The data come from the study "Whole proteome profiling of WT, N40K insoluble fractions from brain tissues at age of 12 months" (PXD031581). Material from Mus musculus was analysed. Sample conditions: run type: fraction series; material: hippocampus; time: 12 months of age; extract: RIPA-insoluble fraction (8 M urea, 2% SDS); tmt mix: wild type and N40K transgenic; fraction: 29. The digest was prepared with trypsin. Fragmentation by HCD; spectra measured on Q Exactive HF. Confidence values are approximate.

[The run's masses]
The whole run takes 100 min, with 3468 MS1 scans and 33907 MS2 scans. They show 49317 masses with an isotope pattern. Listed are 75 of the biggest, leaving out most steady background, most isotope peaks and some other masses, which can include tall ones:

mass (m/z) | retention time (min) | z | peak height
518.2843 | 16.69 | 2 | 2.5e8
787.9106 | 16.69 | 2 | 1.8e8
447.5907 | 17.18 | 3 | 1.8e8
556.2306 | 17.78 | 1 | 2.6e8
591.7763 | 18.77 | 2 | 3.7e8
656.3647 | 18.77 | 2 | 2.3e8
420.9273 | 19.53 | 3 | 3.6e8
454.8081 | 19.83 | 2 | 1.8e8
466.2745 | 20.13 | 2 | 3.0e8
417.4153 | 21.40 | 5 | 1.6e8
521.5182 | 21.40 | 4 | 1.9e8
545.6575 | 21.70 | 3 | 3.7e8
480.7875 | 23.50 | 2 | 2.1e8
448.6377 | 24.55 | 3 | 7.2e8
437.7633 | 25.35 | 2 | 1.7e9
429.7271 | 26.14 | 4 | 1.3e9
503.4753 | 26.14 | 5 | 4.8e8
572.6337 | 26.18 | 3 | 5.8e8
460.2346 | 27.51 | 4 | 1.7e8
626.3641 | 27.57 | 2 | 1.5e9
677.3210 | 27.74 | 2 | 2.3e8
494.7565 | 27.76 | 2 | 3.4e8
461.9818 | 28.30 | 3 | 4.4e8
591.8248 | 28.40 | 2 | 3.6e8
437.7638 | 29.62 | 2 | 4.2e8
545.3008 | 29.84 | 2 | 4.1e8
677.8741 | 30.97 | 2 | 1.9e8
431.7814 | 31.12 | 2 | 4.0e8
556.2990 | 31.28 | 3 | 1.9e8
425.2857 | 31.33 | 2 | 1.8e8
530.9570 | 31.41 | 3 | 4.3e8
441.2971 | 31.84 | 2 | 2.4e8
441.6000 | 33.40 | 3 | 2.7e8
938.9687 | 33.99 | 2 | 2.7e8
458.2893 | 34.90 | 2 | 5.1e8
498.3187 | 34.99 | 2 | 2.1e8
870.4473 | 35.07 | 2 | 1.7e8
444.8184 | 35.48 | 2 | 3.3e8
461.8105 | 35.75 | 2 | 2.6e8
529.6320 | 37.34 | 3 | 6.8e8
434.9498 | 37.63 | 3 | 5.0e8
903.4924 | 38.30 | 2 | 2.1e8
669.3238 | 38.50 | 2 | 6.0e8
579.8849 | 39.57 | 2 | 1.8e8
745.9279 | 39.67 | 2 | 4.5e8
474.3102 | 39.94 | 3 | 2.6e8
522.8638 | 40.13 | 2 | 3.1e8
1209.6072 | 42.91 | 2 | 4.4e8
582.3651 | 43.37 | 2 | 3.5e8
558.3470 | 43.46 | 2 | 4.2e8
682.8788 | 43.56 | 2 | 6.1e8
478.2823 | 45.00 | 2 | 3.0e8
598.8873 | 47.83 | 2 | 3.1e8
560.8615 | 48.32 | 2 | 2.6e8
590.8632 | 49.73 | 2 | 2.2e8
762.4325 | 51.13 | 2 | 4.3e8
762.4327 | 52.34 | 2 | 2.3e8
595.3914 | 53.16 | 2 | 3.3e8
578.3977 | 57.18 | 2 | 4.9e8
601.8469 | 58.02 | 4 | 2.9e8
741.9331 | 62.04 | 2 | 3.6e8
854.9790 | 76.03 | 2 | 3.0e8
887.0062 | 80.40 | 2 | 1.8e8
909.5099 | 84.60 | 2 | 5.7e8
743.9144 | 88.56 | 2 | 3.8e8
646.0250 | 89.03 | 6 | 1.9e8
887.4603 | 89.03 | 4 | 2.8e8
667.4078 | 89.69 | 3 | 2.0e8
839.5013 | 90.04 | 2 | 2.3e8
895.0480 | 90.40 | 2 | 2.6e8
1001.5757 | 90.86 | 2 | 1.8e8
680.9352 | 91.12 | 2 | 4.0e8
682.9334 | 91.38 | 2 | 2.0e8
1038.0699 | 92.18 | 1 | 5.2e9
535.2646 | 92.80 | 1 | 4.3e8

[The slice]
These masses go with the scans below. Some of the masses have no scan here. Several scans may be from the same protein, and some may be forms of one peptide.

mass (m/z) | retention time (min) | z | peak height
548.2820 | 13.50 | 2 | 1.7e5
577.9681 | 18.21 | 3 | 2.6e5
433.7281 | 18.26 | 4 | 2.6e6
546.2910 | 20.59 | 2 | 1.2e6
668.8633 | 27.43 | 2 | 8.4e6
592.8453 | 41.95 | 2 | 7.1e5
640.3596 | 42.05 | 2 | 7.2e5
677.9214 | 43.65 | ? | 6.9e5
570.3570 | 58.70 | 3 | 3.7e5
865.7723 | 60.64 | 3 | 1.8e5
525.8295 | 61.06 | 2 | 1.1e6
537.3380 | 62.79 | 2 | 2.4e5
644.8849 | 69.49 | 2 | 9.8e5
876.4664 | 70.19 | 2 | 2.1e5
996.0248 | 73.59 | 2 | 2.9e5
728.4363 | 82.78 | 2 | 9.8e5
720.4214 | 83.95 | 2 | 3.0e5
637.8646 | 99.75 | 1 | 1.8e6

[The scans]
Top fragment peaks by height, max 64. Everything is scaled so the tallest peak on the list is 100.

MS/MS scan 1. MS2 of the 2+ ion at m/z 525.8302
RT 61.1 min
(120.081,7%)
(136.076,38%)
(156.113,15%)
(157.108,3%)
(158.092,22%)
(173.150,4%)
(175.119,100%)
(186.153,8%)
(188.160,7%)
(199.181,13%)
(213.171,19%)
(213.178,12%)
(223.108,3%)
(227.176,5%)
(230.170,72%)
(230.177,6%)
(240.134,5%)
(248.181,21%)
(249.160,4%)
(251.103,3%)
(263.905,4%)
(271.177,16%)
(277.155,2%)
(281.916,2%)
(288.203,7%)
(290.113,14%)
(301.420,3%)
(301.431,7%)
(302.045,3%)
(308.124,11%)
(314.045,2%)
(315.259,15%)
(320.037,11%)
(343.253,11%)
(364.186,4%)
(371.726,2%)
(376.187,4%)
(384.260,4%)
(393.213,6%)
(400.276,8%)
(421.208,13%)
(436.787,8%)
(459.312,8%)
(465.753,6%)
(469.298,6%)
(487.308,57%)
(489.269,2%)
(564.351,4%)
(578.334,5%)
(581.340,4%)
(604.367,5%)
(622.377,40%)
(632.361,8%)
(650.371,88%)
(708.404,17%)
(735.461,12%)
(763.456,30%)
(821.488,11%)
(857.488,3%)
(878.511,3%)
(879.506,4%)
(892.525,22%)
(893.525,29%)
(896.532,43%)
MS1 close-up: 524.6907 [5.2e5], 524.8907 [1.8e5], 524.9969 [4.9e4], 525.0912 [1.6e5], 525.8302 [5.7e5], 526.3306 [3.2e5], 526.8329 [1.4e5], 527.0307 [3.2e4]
What each peak is: Y immonium at 136.076, y_1-H2O at 157.108, y_1-NH3 at 158.092, y_1 at 175.119, internal-LI-CO at 199.181, internal-SY-CO at 223.108, internal-LI at 227.176, whole tag at 230.170, internal-YL-CO at 249.160, internal-SY at 251.103, y_2-NH3 at 271.177, internal-YL at 277.155, y_2 at 288.203, internal-GSY-H2O at 290.113, internal-GSY at 308.124, a_1 at 315.259, b_1 at 343.253, internal-SYL at 364.186, y_3-NH3 at 384.260, b_2 at 400.276, internal-GSYL at 421.208, a_3 at 459.312, b_3-H2O at 469.298, b_3 at 487.308, y_4 at 564.351, a_4 at 622.377, b_4-H2O at 632.361, b_4 at 650.371, y_6 at 708.404, a_5 at 735.461, b_5 at 763.456
Sequences that fit:
1. (+229.16)-LGSYLIR	0.98
From: Nuclear autoantigen Sp-100 (Sp100, O35892)

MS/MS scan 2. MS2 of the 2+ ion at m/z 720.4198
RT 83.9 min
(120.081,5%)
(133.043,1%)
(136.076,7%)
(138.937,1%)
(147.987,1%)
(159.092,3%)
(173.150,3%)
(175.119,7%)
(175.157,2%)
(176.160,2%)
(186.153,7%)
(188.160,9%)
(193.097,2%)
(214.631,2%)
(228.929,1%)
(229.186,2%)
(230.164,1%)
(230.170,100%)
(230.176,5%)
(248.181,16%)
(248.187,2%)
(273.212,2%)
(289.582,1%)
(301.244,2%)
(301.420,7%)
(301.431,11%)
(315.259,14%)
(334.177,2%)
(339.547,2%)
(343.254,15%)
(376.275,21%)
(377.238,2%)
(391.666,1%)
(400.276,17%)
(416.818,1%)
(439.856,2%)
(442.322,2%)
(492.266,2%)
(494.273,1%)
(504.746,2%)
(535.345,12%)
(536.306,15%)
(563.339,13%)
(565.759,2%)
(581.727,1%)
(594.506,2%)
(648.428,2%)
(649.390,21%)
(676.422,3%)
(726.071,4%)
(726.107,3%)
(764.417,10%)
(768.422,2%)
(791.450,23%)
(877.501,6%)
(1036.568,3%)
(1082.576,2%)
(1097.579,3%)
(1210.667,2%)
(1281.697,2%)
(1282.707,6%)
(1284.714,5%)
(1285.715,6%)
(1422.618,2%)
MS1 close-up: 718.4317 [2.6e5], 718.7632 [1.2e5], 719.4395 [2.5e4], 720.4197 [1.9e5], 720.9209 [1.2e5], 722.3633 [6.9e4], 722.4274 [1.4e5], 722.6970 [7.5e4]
What each peak is: C(cam) immonium at 133.043, Y immonium at 136.076, whole tag at 230.170, a_1 at 315.259, internal-GYL at 334.177, b_1 at 343.254, y_1 at 376.275, b_2 at 400.276, a_3 at 535.345, y_2 at 536.306, b_3 at 563.339, a_4 at 648.428, y_3 at 649.390, b_4 at 676.422, y_4 at 764.417, b_5 at 791.450, y_5 at 877.501, y_7 at 1097.579
Sequences that fit:
1. (+229.16)-LGYLDLC(+57.02)K(+229.16)	0.99
From: Protein phosphatase Slingshot homolog 2 (Ssh2, Q5SW75)

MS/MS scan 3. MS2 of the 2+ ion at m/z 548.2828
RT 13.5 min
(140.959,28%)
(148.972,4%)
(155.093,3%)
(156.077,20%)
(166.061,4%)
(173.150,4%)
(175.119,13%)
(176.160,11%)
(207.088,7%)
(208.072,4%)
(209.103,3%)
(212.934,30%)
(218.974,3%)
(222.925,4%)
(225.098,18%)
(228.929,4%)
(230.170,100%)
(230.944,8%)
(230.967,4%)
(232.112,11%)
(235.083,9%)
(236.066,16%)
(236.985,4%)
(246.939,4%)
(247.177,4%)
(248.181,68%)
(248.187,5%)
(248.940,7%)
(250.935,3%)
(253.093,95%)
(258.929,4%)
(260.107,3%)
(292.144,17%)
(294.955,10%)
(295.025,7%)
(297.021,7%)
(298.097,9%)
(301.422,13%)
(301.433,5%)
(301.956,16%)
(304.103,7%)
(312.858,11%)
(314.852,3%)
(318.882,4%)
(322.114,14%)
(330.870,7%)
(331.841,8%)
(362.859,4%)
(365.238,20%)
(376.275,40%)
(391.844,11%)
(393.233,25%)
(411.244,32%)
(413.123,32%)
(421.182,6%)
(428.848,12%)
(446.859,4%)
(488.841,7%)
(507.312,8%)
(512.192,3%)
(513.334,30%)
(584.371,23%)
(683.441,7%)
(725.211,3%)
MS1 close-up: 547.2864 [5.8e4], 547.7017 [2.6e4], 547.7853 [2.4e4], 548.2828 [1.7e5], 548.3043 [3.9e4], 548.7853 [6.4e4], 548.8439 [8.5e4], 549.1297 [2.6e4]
What each peak is: no assignments
Sequences that fit: unassigned

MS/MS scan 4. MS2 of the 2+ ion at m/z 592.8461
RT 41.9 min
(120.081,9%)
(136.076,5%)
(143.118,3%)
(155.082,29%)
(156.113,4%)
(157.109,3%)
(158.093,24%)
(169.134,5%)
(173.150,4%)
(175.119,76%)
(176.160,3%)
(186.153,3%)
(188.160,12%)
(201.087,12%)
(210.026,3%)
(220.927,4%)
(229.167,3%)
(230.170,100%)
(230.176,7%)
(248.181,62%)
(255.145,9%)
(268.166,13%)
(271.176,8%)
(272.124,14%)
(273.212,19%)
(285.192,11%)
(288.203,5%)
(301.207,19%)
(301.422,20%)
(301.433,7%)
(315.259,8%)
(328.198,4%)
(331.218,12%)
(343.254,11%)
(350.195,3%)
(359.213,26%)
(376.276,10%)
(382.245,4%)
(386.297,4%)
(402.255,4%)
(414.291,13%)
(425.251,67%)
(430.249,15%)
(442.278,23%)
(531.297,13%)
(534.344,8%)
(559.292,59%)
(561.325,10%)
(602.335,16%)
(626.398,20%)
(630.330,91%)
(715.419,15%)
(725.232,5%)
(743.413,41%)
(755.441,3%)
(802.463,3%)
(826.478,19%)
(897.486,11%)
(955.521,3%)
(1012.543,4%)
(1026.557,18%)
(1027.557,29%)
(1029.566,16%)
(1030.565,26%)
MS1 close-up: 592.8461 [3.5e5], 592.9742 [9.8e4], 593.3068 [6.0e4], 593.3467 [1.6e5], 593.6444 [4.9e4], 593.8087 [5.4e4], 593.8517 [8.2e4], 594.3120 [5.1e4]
What each peak is: internal-PG at 155.082, y_1-H2O at 157.109, y_1-NH3 at 158.093, y_1 at 175.119, internal-AE at 201.087, whole tag at 230.170, internal-LPG at 268.166, y_2-NH3 at 271.176, internal-AEA at 272.124, y_2 at 288.203, y_3-NH3 at 328.198, a_1 at 331.218, b_1 at 359.213, a_2 at 402.255, y_4-NH3 at 425.251, b_2 at 430.249, y_4 at 442.278, a_3 at 531.297, b_3 at 559.292, a_4 at 602.335, y_6 at 626.398, b_4 at 630.330, a_5 at 715.419, b_5 at 743.413, y_7 at 755.441, y_8 at 826.478, b_7 at 897.486
Sequences that fit:
1. (+229.16)-EAEALPGLR	0.99
From: Microtubule cross-linking factor 2 (Mtcl2, E1U8D0)

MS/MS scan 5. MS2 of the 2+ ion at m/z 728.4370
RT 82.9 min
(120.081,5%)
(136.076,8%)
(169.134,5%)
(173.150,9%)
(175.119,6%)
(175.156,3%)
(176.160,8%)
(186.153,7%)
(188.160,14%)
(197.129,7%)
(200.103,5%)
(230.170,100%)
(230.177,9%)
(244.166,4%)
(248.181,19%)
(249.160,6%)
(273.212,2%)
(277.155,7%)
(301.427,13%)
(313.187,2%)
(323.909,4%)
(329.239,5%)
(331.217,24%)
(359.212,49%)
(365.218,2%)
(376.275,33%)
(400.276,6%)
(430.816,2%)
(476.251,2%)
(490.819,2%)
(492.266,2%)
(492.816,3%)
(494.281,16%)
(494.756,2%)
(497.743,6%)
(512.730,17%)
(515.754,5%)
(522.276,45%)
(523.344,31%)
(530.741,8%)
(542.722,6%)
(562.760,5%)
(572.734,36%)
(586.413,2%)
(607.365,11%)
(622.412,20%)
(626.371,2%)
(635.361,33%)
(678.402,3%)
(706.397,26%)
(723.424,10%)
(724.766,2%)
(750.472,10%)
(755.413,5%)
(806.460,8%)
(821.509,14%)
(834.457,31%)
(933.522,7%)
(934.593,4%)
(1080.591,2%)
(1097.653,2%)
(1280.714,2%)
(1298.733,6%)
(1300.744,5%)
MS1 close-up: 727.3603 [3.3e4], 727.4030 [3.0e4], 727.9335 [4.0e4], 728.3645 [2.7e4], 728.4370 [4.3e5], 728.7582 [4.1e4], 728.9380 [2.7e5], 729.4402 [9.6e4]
What each peak is: F immonium at 120.081, Y immonium at 136.076, internal-AQ at 200.103, whole tag at 230.170, internal-YL-CO at 249.160, internal-YL at 277.155, internal-LAQ at 313.187, a_1 at 331.217, b_1 at 359.212, y_1 at 376.275, internal-YLAQ at 476.251, a_2 at 494.281, b_2 at 522.276, y_2 at 523.344, a_3 at 607.365, y_3 at 622.412, b_3 at 635.361, a_4 at 678.402, b_4 at 706.397, y_4 at 750.472, a_5 at 806.460, y_5 at 821.509, b_5 at 834.457, b_6 at 933.522, y_6 at 934.593, b_7 at 1080.591, y_7 at 1097.653
Sequences that fit:
1. (+229.16)-EYLAQVFK(+229.16)	0.99
From: ATP synthase subunit s, mitochondrial (Dmac2l, Q9CRA7)

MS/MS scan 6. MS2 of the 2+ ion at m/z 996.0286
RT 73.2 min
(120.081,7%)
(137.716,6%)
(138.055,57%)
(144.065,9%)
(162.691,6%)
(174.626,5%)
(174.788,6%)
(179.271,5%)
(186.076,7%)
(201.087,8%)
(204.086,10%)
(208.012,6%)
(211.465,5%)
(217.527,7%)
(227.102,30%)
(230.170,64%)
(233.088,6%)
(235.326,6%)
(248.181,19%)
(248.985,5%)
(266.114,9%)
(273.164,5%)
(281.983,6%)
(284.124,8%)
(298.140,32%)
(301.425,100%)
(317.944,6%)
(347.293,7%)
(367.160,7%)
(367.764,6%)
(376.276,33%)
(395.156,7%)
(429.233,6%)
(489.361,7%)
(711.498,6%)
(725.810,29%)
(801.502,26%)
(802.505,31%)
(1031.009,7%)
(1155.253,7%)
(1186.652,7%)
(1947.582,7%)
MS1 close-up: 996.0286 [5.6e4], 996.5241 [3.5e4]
What each peak is: no assignments
Sequences that fit: not identified

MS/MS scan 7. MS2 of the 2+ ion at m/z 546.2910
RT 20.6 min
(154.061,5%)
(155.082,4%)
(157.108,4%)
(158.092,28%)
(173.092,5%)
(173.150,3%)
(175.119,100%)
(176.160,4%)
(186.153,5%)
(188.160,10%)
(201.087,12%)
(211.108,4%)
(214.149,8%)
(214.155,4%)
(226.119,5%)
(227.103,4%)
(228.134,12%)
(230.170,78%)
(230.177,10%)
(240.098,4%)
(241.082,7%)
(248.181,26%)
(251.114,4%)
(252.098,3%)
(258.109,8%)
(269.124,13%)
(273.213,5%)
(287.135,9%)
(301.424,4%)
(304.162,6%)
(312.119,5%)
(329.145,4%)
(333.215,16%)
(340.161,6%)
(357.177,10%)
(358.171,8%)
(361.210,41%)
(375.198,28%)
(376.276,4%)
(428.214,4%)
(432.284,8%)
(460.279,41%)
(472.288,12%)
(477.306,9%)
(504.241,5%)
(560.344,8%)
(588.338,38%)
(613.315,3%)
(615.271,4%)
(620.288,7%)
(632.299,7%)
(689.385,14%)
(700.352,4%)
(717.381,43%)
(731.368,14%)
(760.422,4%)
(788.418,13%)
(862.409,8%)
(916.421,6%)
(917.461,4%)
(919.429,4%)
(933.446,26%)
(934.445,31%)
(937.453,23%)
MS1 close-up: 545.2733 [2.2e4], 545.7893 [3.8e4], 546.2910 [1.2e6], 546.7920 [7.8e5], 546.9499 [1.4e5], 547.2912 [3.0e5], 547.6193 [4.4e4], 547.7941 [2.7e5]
What each peak is: y_1-H2O at 157.108, y_1-NH3 at 158.092, internal-EA-CO at 173.092, y_1 at 175.119, internal-EA at 201.087, internal-VQ at 228.134, whole tag at 230.170, internal-QE-H2O at 240.098, internal-QE at 258.109, y_2-NH3 at 287.135, y_2 at 304.162, internal-QEA at 329.145, a_1 at 333.215, internal-VQE at 357.177, y_3-NH3 at 358.171, b_1 at 361.210, y_3 at 375.198, internal-VQEA at 428.214, a_2 at 432.284, b_2 at 460.279, y_4 at 504.241, a_3 at 560.344, b_3 at 588.338, y_5-NH3 at 615.271, y_5 at 632.299, a_4 at 689.385, b_4-NH3 at 700.352, b_4 at 717.381, y_6 at 731.368, a_5 at 760.422, b_5 at 788.418, b_6 at 917.461
Sequences that fit:
1. (+229.16)-MVQEAER	0.99
From: Heat shock-related 70 kDa protein 2 (Hspa2, P17156) (or a close relative)

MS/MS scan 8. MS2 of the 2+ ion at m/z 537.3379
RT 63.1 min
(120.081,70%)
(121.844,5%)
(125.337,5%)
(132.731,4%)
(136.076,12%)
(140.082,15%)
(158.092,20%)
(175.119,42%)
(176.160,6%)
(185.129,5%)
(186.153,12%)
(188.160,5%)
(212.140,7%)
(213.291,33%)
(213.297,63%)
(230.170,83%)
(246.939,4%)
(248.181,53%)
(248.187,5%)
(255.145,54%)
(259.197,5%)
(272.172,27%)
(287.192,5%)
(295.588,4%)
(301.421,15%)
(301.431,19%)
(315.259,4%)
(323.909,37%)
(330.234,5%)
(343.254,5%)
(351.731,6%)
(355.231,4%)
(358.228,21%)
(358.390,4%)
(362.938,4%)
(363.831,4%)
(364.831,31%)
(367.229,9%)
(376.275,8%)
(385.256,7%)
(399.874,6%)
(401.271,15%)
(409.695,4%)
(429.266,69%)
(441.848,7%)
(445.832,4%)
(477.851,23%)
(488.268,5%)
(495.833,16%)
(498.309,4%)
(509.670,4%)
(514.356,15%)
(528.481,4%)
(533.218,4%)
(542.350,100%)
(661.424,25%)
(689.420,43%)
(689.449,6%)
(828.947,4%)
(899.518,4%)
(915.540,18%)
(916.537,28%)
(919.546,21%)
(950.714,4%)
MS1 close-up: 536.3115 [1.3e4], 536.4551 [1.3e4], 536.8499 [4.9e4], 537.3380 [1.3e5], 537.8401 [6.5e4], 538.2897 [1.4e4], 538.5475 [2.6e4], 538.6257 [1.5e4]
What each peak is: F immonium at 120.081, y_1-NH3 at 158.092, y_1 at 175.119, internal-AL at 185.129, whole tag at 230.170, y_2-NH3 at 255.145, a_1 at 259.197, y_2 at 272.172, b_1 at 287.192, a_2 at 330.234, b_2 at 358.228, y_3 at 385.256, a_3 at 401.271, b_3 at 429.266, a_4 at 514.356, b_4 at 542.350, a_5 at 661.424, b_5 at 689.420
Sequences that fit:
1. (+229.16)-GAALFLPR	0.98
From: Protein phosphatase Slingshot homolog 2 (Ssh2, Q5SW75)

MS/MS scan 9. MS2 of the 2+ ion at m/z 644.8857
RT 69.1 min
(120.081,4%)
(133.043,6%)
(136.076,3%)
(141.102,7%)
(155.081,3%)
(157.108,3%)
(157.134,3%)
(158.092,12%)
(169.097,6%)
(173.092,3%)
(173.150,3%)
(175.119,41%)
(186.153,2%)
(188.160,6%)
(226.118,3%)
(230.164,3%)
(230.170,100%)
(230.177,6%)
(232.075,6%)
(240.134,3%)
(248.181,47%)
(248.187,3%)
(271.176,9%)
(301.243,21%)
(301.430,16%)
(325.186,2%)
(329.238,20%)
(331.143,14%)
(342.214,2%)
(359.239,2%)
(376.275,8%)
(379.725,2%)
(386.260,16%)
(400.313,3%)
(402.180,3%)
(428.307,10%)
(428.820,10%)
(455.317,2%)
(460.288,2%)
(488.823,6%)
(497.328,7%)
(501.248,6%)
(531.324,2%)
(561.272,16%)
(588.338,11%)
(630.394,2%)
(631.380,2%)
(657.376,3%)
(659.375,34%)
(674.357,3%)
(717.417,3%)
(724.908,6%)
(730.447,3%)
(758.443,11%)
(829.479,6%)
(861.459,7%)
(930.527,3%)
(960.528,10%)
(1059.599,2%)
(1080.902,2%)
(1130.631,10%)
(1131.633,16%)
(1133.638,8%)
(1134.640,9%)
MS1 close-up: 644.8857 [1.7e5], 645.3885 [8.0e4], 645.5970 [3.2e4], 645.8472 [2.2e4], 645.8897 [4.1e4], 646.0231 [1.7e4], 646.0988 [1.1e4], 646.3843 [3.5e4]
What each peak is: C(cam) immonium at 133.043, y_1-H2O at 157.108, y_1-NH3 at 158.092, y_1 at 175.119, whole tag at 230.170, y_2-NH3 at 271.176, a_1 at 301.243, b_1 at 329.238, internal-VC(+57.02)A at 331.143, y_3-NH3 at 342.214, y_3 at 359.239, a_2 at 400.313, internal-C(+57.02)AVA at 402.180, b_2 at 428.307, y_4 at 460.288, y_5 at 531.324, b_3 at 588.338, y_6 at 630.394, a_4 at 631.380, b_4 at 659.375, a_5 at 730.447, b_5 at 758.443, b_6 at 829.479, y_8 at 861.459, b_7 at 930.527, y_9 at 960.528
Sequences that fit:
1. (+229.16)-VVC(+57.02)AVATALR	0.99
From: Catenin delta-2 (Ctnnd2, O35927)

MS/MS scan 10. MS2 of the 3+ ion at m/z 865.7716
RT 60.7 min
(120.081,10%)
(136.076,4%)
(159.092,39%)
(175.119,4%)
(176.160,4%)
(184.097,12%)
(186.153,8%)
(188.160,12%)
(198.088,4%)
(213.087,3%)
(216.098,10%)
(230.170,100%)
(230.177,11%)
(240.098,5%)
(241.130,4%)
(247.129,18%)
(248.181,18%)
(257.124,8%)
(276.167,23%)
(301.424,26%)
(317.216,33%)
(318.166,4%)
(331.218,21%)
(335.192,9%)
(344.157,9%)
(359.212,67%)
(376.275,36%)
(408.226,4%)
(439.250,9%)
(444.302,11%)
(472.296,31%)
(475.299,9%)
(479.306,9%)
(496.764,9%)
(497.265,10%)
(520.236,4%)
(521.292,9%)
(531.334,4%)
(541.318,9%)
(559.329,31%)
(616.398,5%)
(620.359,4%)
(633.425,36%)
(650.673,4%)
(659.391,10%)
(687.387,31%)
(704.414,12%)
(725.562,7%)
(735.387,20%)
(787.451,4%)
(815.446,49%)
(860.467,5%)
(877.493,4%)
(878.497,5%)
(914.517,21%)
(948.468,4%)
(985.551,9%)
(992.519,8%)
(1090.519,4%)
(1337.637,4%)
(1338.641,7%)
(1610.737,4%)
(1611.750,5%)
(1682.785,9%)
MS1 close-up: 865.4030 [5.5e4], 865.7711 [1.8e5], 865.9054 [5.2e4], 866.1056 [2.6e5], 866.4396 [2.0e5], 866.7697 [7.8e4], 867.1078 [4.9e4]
What each peak is: W immonium at 159.092, internal-SQ-H2O at 198.088, internal-SQ at 216.098, whole tag at 230.170, internal-QQ at 257.124, y_3²⁺ at 317.216, a_1 at 331.218, internal-SQQ at 344.157, b_1 at 359.212, y_1 at 376.275, y_5²⁺ at 439.250, a_2 at 444.302, b_2 at 472.296, y_6²⁺ at 496.764, y_6²⁺ iso1 at 497.265, a_3 at 531.334, b_3-H2O at 541.318, b_3 at 559.329, y_3-NH3 at 616.398, y_3 at 633.425, a_4 at 659.391, b_4 at 687.387, a_5 at 787.451, b_5 at 815.446, y_5-NH3 at 860.467, y_5 at 877.493, y_5 iso1 at 878.497, b_6 at 914.517, b_7 at 985.551, y_6 at 992.519, y_7-NH3 at 1090.519, y_9 at 1337.637, y_11 at 1610.737, y_11 iso1 at 1611.750
Sequences that fit:
1. (+229.16)-EISQQVASWTEDDEDTRK(+229.16)	0.99
From: Peroxisomal N(1)-acetyl-spermine/spermidine oxidase (Paox, Q8C0L6)

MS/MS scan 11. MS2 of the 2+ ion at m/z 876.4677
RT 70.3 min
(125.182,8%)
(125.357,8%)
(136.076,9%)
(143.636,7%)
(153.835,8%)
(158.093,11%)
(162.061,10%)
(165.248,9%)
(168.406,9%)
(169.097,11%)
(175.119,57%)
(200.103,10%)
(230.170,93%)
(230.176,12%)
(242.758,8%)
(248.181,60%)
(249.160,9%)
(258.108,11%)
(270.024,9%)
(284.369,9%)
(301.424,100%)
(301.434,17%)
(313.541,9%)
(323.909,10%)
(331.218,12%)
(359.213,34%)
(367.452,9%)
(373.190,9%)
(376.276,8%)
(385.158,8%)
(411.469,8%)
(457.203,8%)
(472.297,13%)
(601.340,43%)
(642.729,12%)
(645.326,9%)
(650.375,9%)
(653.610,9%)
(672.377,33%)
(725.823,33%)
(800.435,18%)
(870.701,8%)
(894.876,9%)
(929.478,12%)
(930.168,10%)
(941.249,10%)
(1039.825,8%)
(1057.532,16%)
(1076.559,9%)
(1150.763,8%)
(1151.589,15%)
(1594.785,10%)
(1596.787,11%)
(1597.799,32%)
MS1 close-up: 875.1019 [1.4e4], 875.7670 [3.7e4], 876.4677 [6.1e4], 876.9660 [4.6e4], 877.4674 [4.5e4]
What each peak is: Y immonium at 136.076, y_1-NH3 at 158.093, y_1 at 175.119, whole tag at 230.170, a_1 at 331.218, b_1 at 359.213, internal-QIM at 373.190, internal-AQEQ at 457.203, b_2 at 472.297, b_3 at 601.340, b_4 at 672.377, b_5 at 800.435, b_6 at 929.478, b_7 at 1057.532, y_9 at 1151.589
Sequences that fit:
1. (+229.16)-ELEAQEQIMYIR	0.99
From: Centrosomal protein of 112 kDa (Cep112, Q5PR68)

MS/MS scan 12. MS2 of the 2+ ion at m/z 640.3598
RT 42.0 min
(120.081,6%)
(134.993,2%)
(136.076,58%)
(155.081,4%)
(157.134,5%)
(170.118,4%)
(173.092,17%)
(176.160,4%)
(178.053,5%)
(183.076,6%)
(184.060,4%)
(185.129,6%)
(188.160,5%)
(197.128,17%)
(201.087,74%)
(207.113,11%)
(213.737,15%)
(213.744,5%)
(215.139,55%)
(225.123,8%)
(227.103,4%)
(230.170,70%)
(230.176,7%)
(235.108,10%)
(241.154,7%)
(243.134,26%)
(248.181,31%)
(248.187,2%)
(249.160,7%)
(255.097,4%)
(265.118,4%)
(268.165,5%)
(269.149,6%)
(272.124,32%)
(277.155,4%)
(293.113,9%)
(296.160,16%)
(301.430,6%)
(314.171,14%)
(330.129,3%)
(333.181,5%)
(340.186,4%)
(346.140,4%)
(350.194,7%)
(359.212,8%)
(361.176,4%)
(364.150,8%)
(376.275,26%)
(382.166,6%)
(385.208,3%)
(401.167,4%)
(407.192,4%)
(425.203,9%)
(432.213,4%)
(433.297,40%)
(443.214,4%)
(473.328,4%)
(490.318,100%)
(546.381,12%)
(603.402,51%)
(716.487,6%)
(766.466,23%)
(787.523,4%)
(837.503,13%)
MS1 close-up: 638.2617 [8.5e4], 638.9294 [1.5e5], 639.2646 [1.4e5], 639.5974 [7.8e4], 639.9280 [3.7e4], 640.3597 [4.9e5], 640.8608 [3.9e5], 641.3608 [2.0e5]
What each peak is: Y immonium at 136.076, internal-IA-CO at 157.134, internal-AE-CO at 173.092, internal-AE-H2O at 183.076, internal-IA at 185.129, internal-AE at 201.087, internal-AY-CO at 207.113, a_2 at 215.139, b_2-H2O at 225.123, whole tag at 230.170, internal-AY at 235.108, b_2 at 243.134, internal-YL-CO at 249.160, internal-AEA at 272.124, internal-YL at 277.155, b_3-H2O at 296.160, b_3 at 314.171, internal-EAY-H2O at 346.140, internal-EAY at 364.150, y_1 at 376.275, internal-IAEA at 385.208, b_4-H2O at 425.203, y_2 at 433.297, b_4 at 443.214, y_3 at 490.318, y_4 at 603.402, y_5 at 766.466, y_6 at 837.503
Sequences that fit:
1. EIAEAYLGGK(+229.16)	0.99
From: Heat shock-related 70 kDa protein 2 (Hspa2, P17156)

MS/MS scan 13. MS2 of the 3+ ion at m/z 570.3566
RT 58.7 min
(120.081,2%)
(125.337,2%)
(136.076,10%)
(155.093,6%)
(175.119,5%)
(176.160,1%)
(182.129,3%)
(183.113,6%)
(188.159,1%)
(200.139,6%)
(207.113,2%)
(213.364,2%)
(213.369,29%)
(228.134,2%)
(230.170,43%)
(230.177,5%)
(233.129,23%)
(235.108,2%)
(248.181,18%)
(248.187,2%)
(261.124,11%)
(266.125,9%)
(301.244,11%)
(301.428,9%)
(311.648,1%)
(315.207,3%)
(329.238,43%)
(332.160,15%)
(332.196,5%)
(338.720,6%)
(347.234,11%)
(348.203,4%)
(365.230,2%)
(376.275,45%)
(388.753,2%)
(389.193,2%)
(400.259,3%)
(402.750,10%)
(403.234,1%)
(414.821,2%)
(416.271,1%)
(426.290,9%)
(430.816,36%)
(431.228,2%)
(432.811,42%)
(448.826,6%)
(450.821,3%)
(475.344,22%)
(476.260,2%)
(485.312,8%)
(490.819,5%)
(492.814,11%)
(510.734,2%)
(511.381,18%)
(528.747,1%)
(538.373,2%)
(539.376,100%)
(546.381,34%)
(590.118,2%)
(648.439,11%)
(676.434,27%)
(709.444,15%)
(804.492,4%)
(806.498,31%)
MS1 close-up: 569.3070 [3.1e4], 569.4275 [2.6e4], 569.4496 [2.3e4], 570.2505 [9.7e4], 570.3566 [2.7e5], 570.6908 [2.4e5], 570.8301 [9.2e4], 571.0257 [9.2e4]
What each peak is: Y immonium at 136.076, internal-QV-CO at 200.139, internal-YA-CO at 207.113, internal-QV at 228.134, whole tag at 230.170, internal-PY-CO at 233.129, internal-YA at 235.108, internal-PY at 261.124, internal-HQ at 266.125, a_1 at 301.244, b_1 at 329.238, internal-PYA at 332.160, b_4²⁺ at 338.720, internal-PLH at 348.203, y_1 at 376.275, b_5²⁺ at 402.750, b_2 at 426.290, internal-VPYA at 431.228, y_2 at 475.344, internal-PLHQ at 476.260, a_3 at 511.381, b_3 at 539.376, y_3 at 546.381, a_4 at 648.439, b_4 at 676.434, y_4 at 709.444, b_5 at 804.492, y_5 at 806.498
Sequences that fit:
1. (+229.16)-VPLHQVPYAVK(+229.16)	0.99
From: Nucleolar protein 6 (Nol6, Q8R5K4)

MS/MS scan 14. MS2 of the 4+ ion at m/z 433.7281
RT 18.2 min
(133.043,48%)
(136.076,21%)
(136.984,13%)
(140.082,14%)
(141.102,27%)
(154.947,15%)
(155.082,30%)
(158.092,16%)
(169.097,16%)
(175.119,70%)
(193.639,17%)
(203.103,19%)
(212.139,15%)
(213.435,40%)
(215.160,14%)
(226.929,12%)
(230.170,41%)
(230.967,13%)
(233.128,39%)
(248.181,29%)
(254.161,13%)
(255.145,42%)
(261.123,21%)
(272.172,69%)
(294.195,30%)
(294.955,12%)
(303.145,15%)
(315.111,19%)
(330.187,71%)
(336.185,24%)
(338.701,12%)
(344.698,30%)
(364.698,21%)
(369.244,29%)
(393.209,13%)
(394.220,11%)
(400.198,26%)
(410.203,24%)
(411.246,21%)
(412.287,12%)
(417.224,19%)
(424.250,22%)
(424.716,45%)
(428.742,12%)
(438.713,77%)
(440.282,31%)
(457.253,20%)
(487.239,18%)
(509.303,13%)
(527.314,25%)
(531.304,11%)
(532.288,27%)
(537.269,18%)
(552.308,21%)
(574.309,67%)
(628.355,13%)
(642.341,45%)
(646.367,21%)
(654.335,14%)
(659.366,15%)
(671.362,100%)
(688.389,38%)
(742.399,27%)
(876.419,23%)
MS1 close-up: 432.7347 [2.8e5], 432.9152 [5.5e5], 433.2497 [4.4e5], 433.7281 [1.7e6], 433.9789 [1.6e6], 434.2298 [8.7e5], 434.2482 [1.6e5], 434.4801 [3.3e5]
What each peak is: C(cam) immonium at 133.043, Y immonium at 136.076, internal-PA-CO at 141.102, internal-GP at 155.082, y_1-NH3 at 158.092, internal-PA at 169.097, y_1 at 175.119, b_1²⁺ at 193.639, whole tag at 230.170, internal-PY-CO at 233.128, y_2-H2O at 254.161, y_2-NH3 at 255.145, internal-PY at 261.123, y_2 at 272.172, internal-C(+57.02)GP at 315.111, b_4²⁺ at 330.187, y_5-NH3²⁺ at 336.185, y_5²⁺ at 344.698, b_5²⁺ at 410.203, y_3-NH3 at 411.246, internal-PYR at 417.224, y_7²⁺ at 428.742, b_6²⁺ at 438.713, b_2-NH3 at 440.282, y_8²⁺ at 457.253, b_7²⁺ at 487.239, b_3-NH3 at 527.314, y_9²⁺ at 537.269, y_4-NH3 at 574.309, b_4-NH3 at 642.341, b_4 at 659.366, y_5-NH3 at 671.362, y_5 at 688.389, y_6-NH3 at 742.399, b_6 at 876.419
Sequences that fit:
1. (+229.16)-RASDC(+57.02)GPAPYRPR	0.99
From: SH2 domain-containing protein 5 (Sh2d5, Q8JZW5)

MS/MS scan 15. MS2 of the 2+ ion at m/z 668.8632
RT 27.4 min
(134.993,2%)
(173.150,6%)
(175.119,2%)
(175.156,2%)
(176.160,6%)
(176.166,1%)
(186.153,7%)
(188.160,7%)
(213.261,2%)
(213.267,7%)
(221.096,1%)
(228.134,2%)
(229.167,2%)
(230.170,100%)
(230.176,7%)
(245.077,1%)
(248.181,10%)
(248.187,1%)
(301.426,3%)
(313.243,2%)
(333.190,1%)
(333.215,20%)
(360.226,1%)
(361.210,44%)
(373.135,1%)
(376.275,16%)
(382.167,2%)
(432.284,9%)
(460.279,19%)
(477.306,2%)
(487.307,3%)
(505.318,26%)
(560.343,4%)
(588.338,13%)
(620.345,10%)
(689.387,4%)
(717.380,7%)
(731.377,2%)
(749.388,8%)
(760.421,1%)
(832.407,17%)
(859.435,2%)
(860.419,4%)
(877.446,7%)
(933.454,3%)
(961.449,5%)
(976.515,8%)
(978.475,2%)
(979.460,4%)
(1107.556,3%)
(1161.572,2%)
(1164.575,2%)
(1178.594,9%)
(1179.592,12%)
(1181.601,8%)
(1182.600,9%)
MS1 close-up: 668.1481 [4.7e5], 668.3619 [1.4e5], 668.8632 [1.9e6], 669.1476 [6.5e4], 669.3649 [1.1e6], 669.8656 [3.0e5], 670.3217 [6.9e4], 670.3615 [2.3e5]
What each peak is: internal-VQ at 228.134, whole tag at 230.170, internal-ED at 245.077, a_1 at 333.215, b_1 at 361.210, internal-QED at 373.135, y_1 at 376.275, a_2 at 432.284, b_2 at 460.279, y_2-H2O at 487.307, y_2 at 505.318, a_3 at 560.343, b_3 at 588.338, y_3 at 620.345, a_4 at 689.387, b_4 at 717.380, y_4-H2O at 731.377, y_4 at 749.388, b_5 at 832.407, y_5-H2O at 859.435, y_5-NH3 at 860.419, y_5 at 877.446, a_6 at 933.454, b_6 at 961.449, y_6 at 976.515
Sequences that fit:
1. (+229.16)-MVQEDEK(+229.16)	0.99
From: Rho guanine nucleotide exchange factor 9 (Arhgef9, Q3UTH8)

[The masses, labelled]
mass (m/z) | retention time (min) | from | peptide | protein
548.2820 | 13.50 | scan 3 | unknown | -
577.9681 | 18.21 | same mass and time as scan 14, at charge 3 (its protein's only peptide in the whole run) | (+229.16)-RASDC(+57.02)GPAPYRPR | Sh2d5 (rests on one peptide)
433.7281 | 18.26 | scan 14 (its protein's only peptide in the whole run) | (+229.16)-RASDC(+57.02)GPAPYRPR | Sh2d5 (rests on one peptide)
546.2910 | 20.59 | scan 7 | (+229.16)-MVQEAER | Hspa2 (or a close relative)
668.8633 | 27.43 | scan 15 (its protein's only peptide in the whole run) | (+229.16)-MVQEDEK(+229.16) | Arhgef9 (rests on one peptide)
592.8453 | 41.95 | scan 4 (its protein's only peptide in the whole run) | (+229.16)-EAEALPGLR | Mtcl2 (rests on one peptide)
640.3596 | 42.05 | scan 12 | EIAEAYLGGK(+229.16) | Hspa2
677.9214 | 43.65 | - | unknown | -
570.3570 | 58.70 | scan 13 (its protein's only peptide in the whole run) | (+229.16)-VPLHQVPYAVK(+229.16) | Nol6 (rests on one peptide)
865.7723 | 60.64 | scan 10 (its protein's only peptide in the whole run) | (+229.16)-EISQQVASWTEDDEDTRK(+229.16) | Paox (rests on one peptide)
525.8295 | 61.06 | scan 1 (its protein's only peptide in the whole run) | (+229.16)-LGSYLIR | Sp100 (rests on one peptide)
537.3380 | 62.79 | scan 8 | (+229.16)-GAALFLPR | Ssh2
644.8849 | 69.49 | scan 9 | (+229.16)-VVC(+57.02)AVATALR | Ctnnd2
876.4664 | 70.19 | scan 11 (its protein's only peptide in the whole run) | (+229.16)-ELEAQEQIMYIR | Cep112 (rests on one peptide)
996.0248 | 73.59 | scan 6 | unknown | -
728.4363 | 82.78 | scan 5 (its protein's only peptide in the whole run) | (+229.16)-EYLAQVFK(+229.16) | Dmac2l (rests on one peptide)
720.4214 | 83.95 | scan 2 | (+229.16)-LGYLDLC(+57.02)K(+229.16) | Ssh2
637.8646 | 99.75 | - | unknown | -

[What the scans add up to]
- Scans 2 and 8: 2 peptides of Protein phosphatase Slingshot homolog 2 (Ssh2, Q5SW75). These scans cover residues 46-53 and 1263-1270 of its 1423 residues.
- Scans 7 and 12: 2 peptides of Heat shock-related 70 kDa protein 2 (Hspa2, P17156). These scans cover residues 130-139 and 521-527 of its 633 residues. 1 of the peptides could also come from a close relative.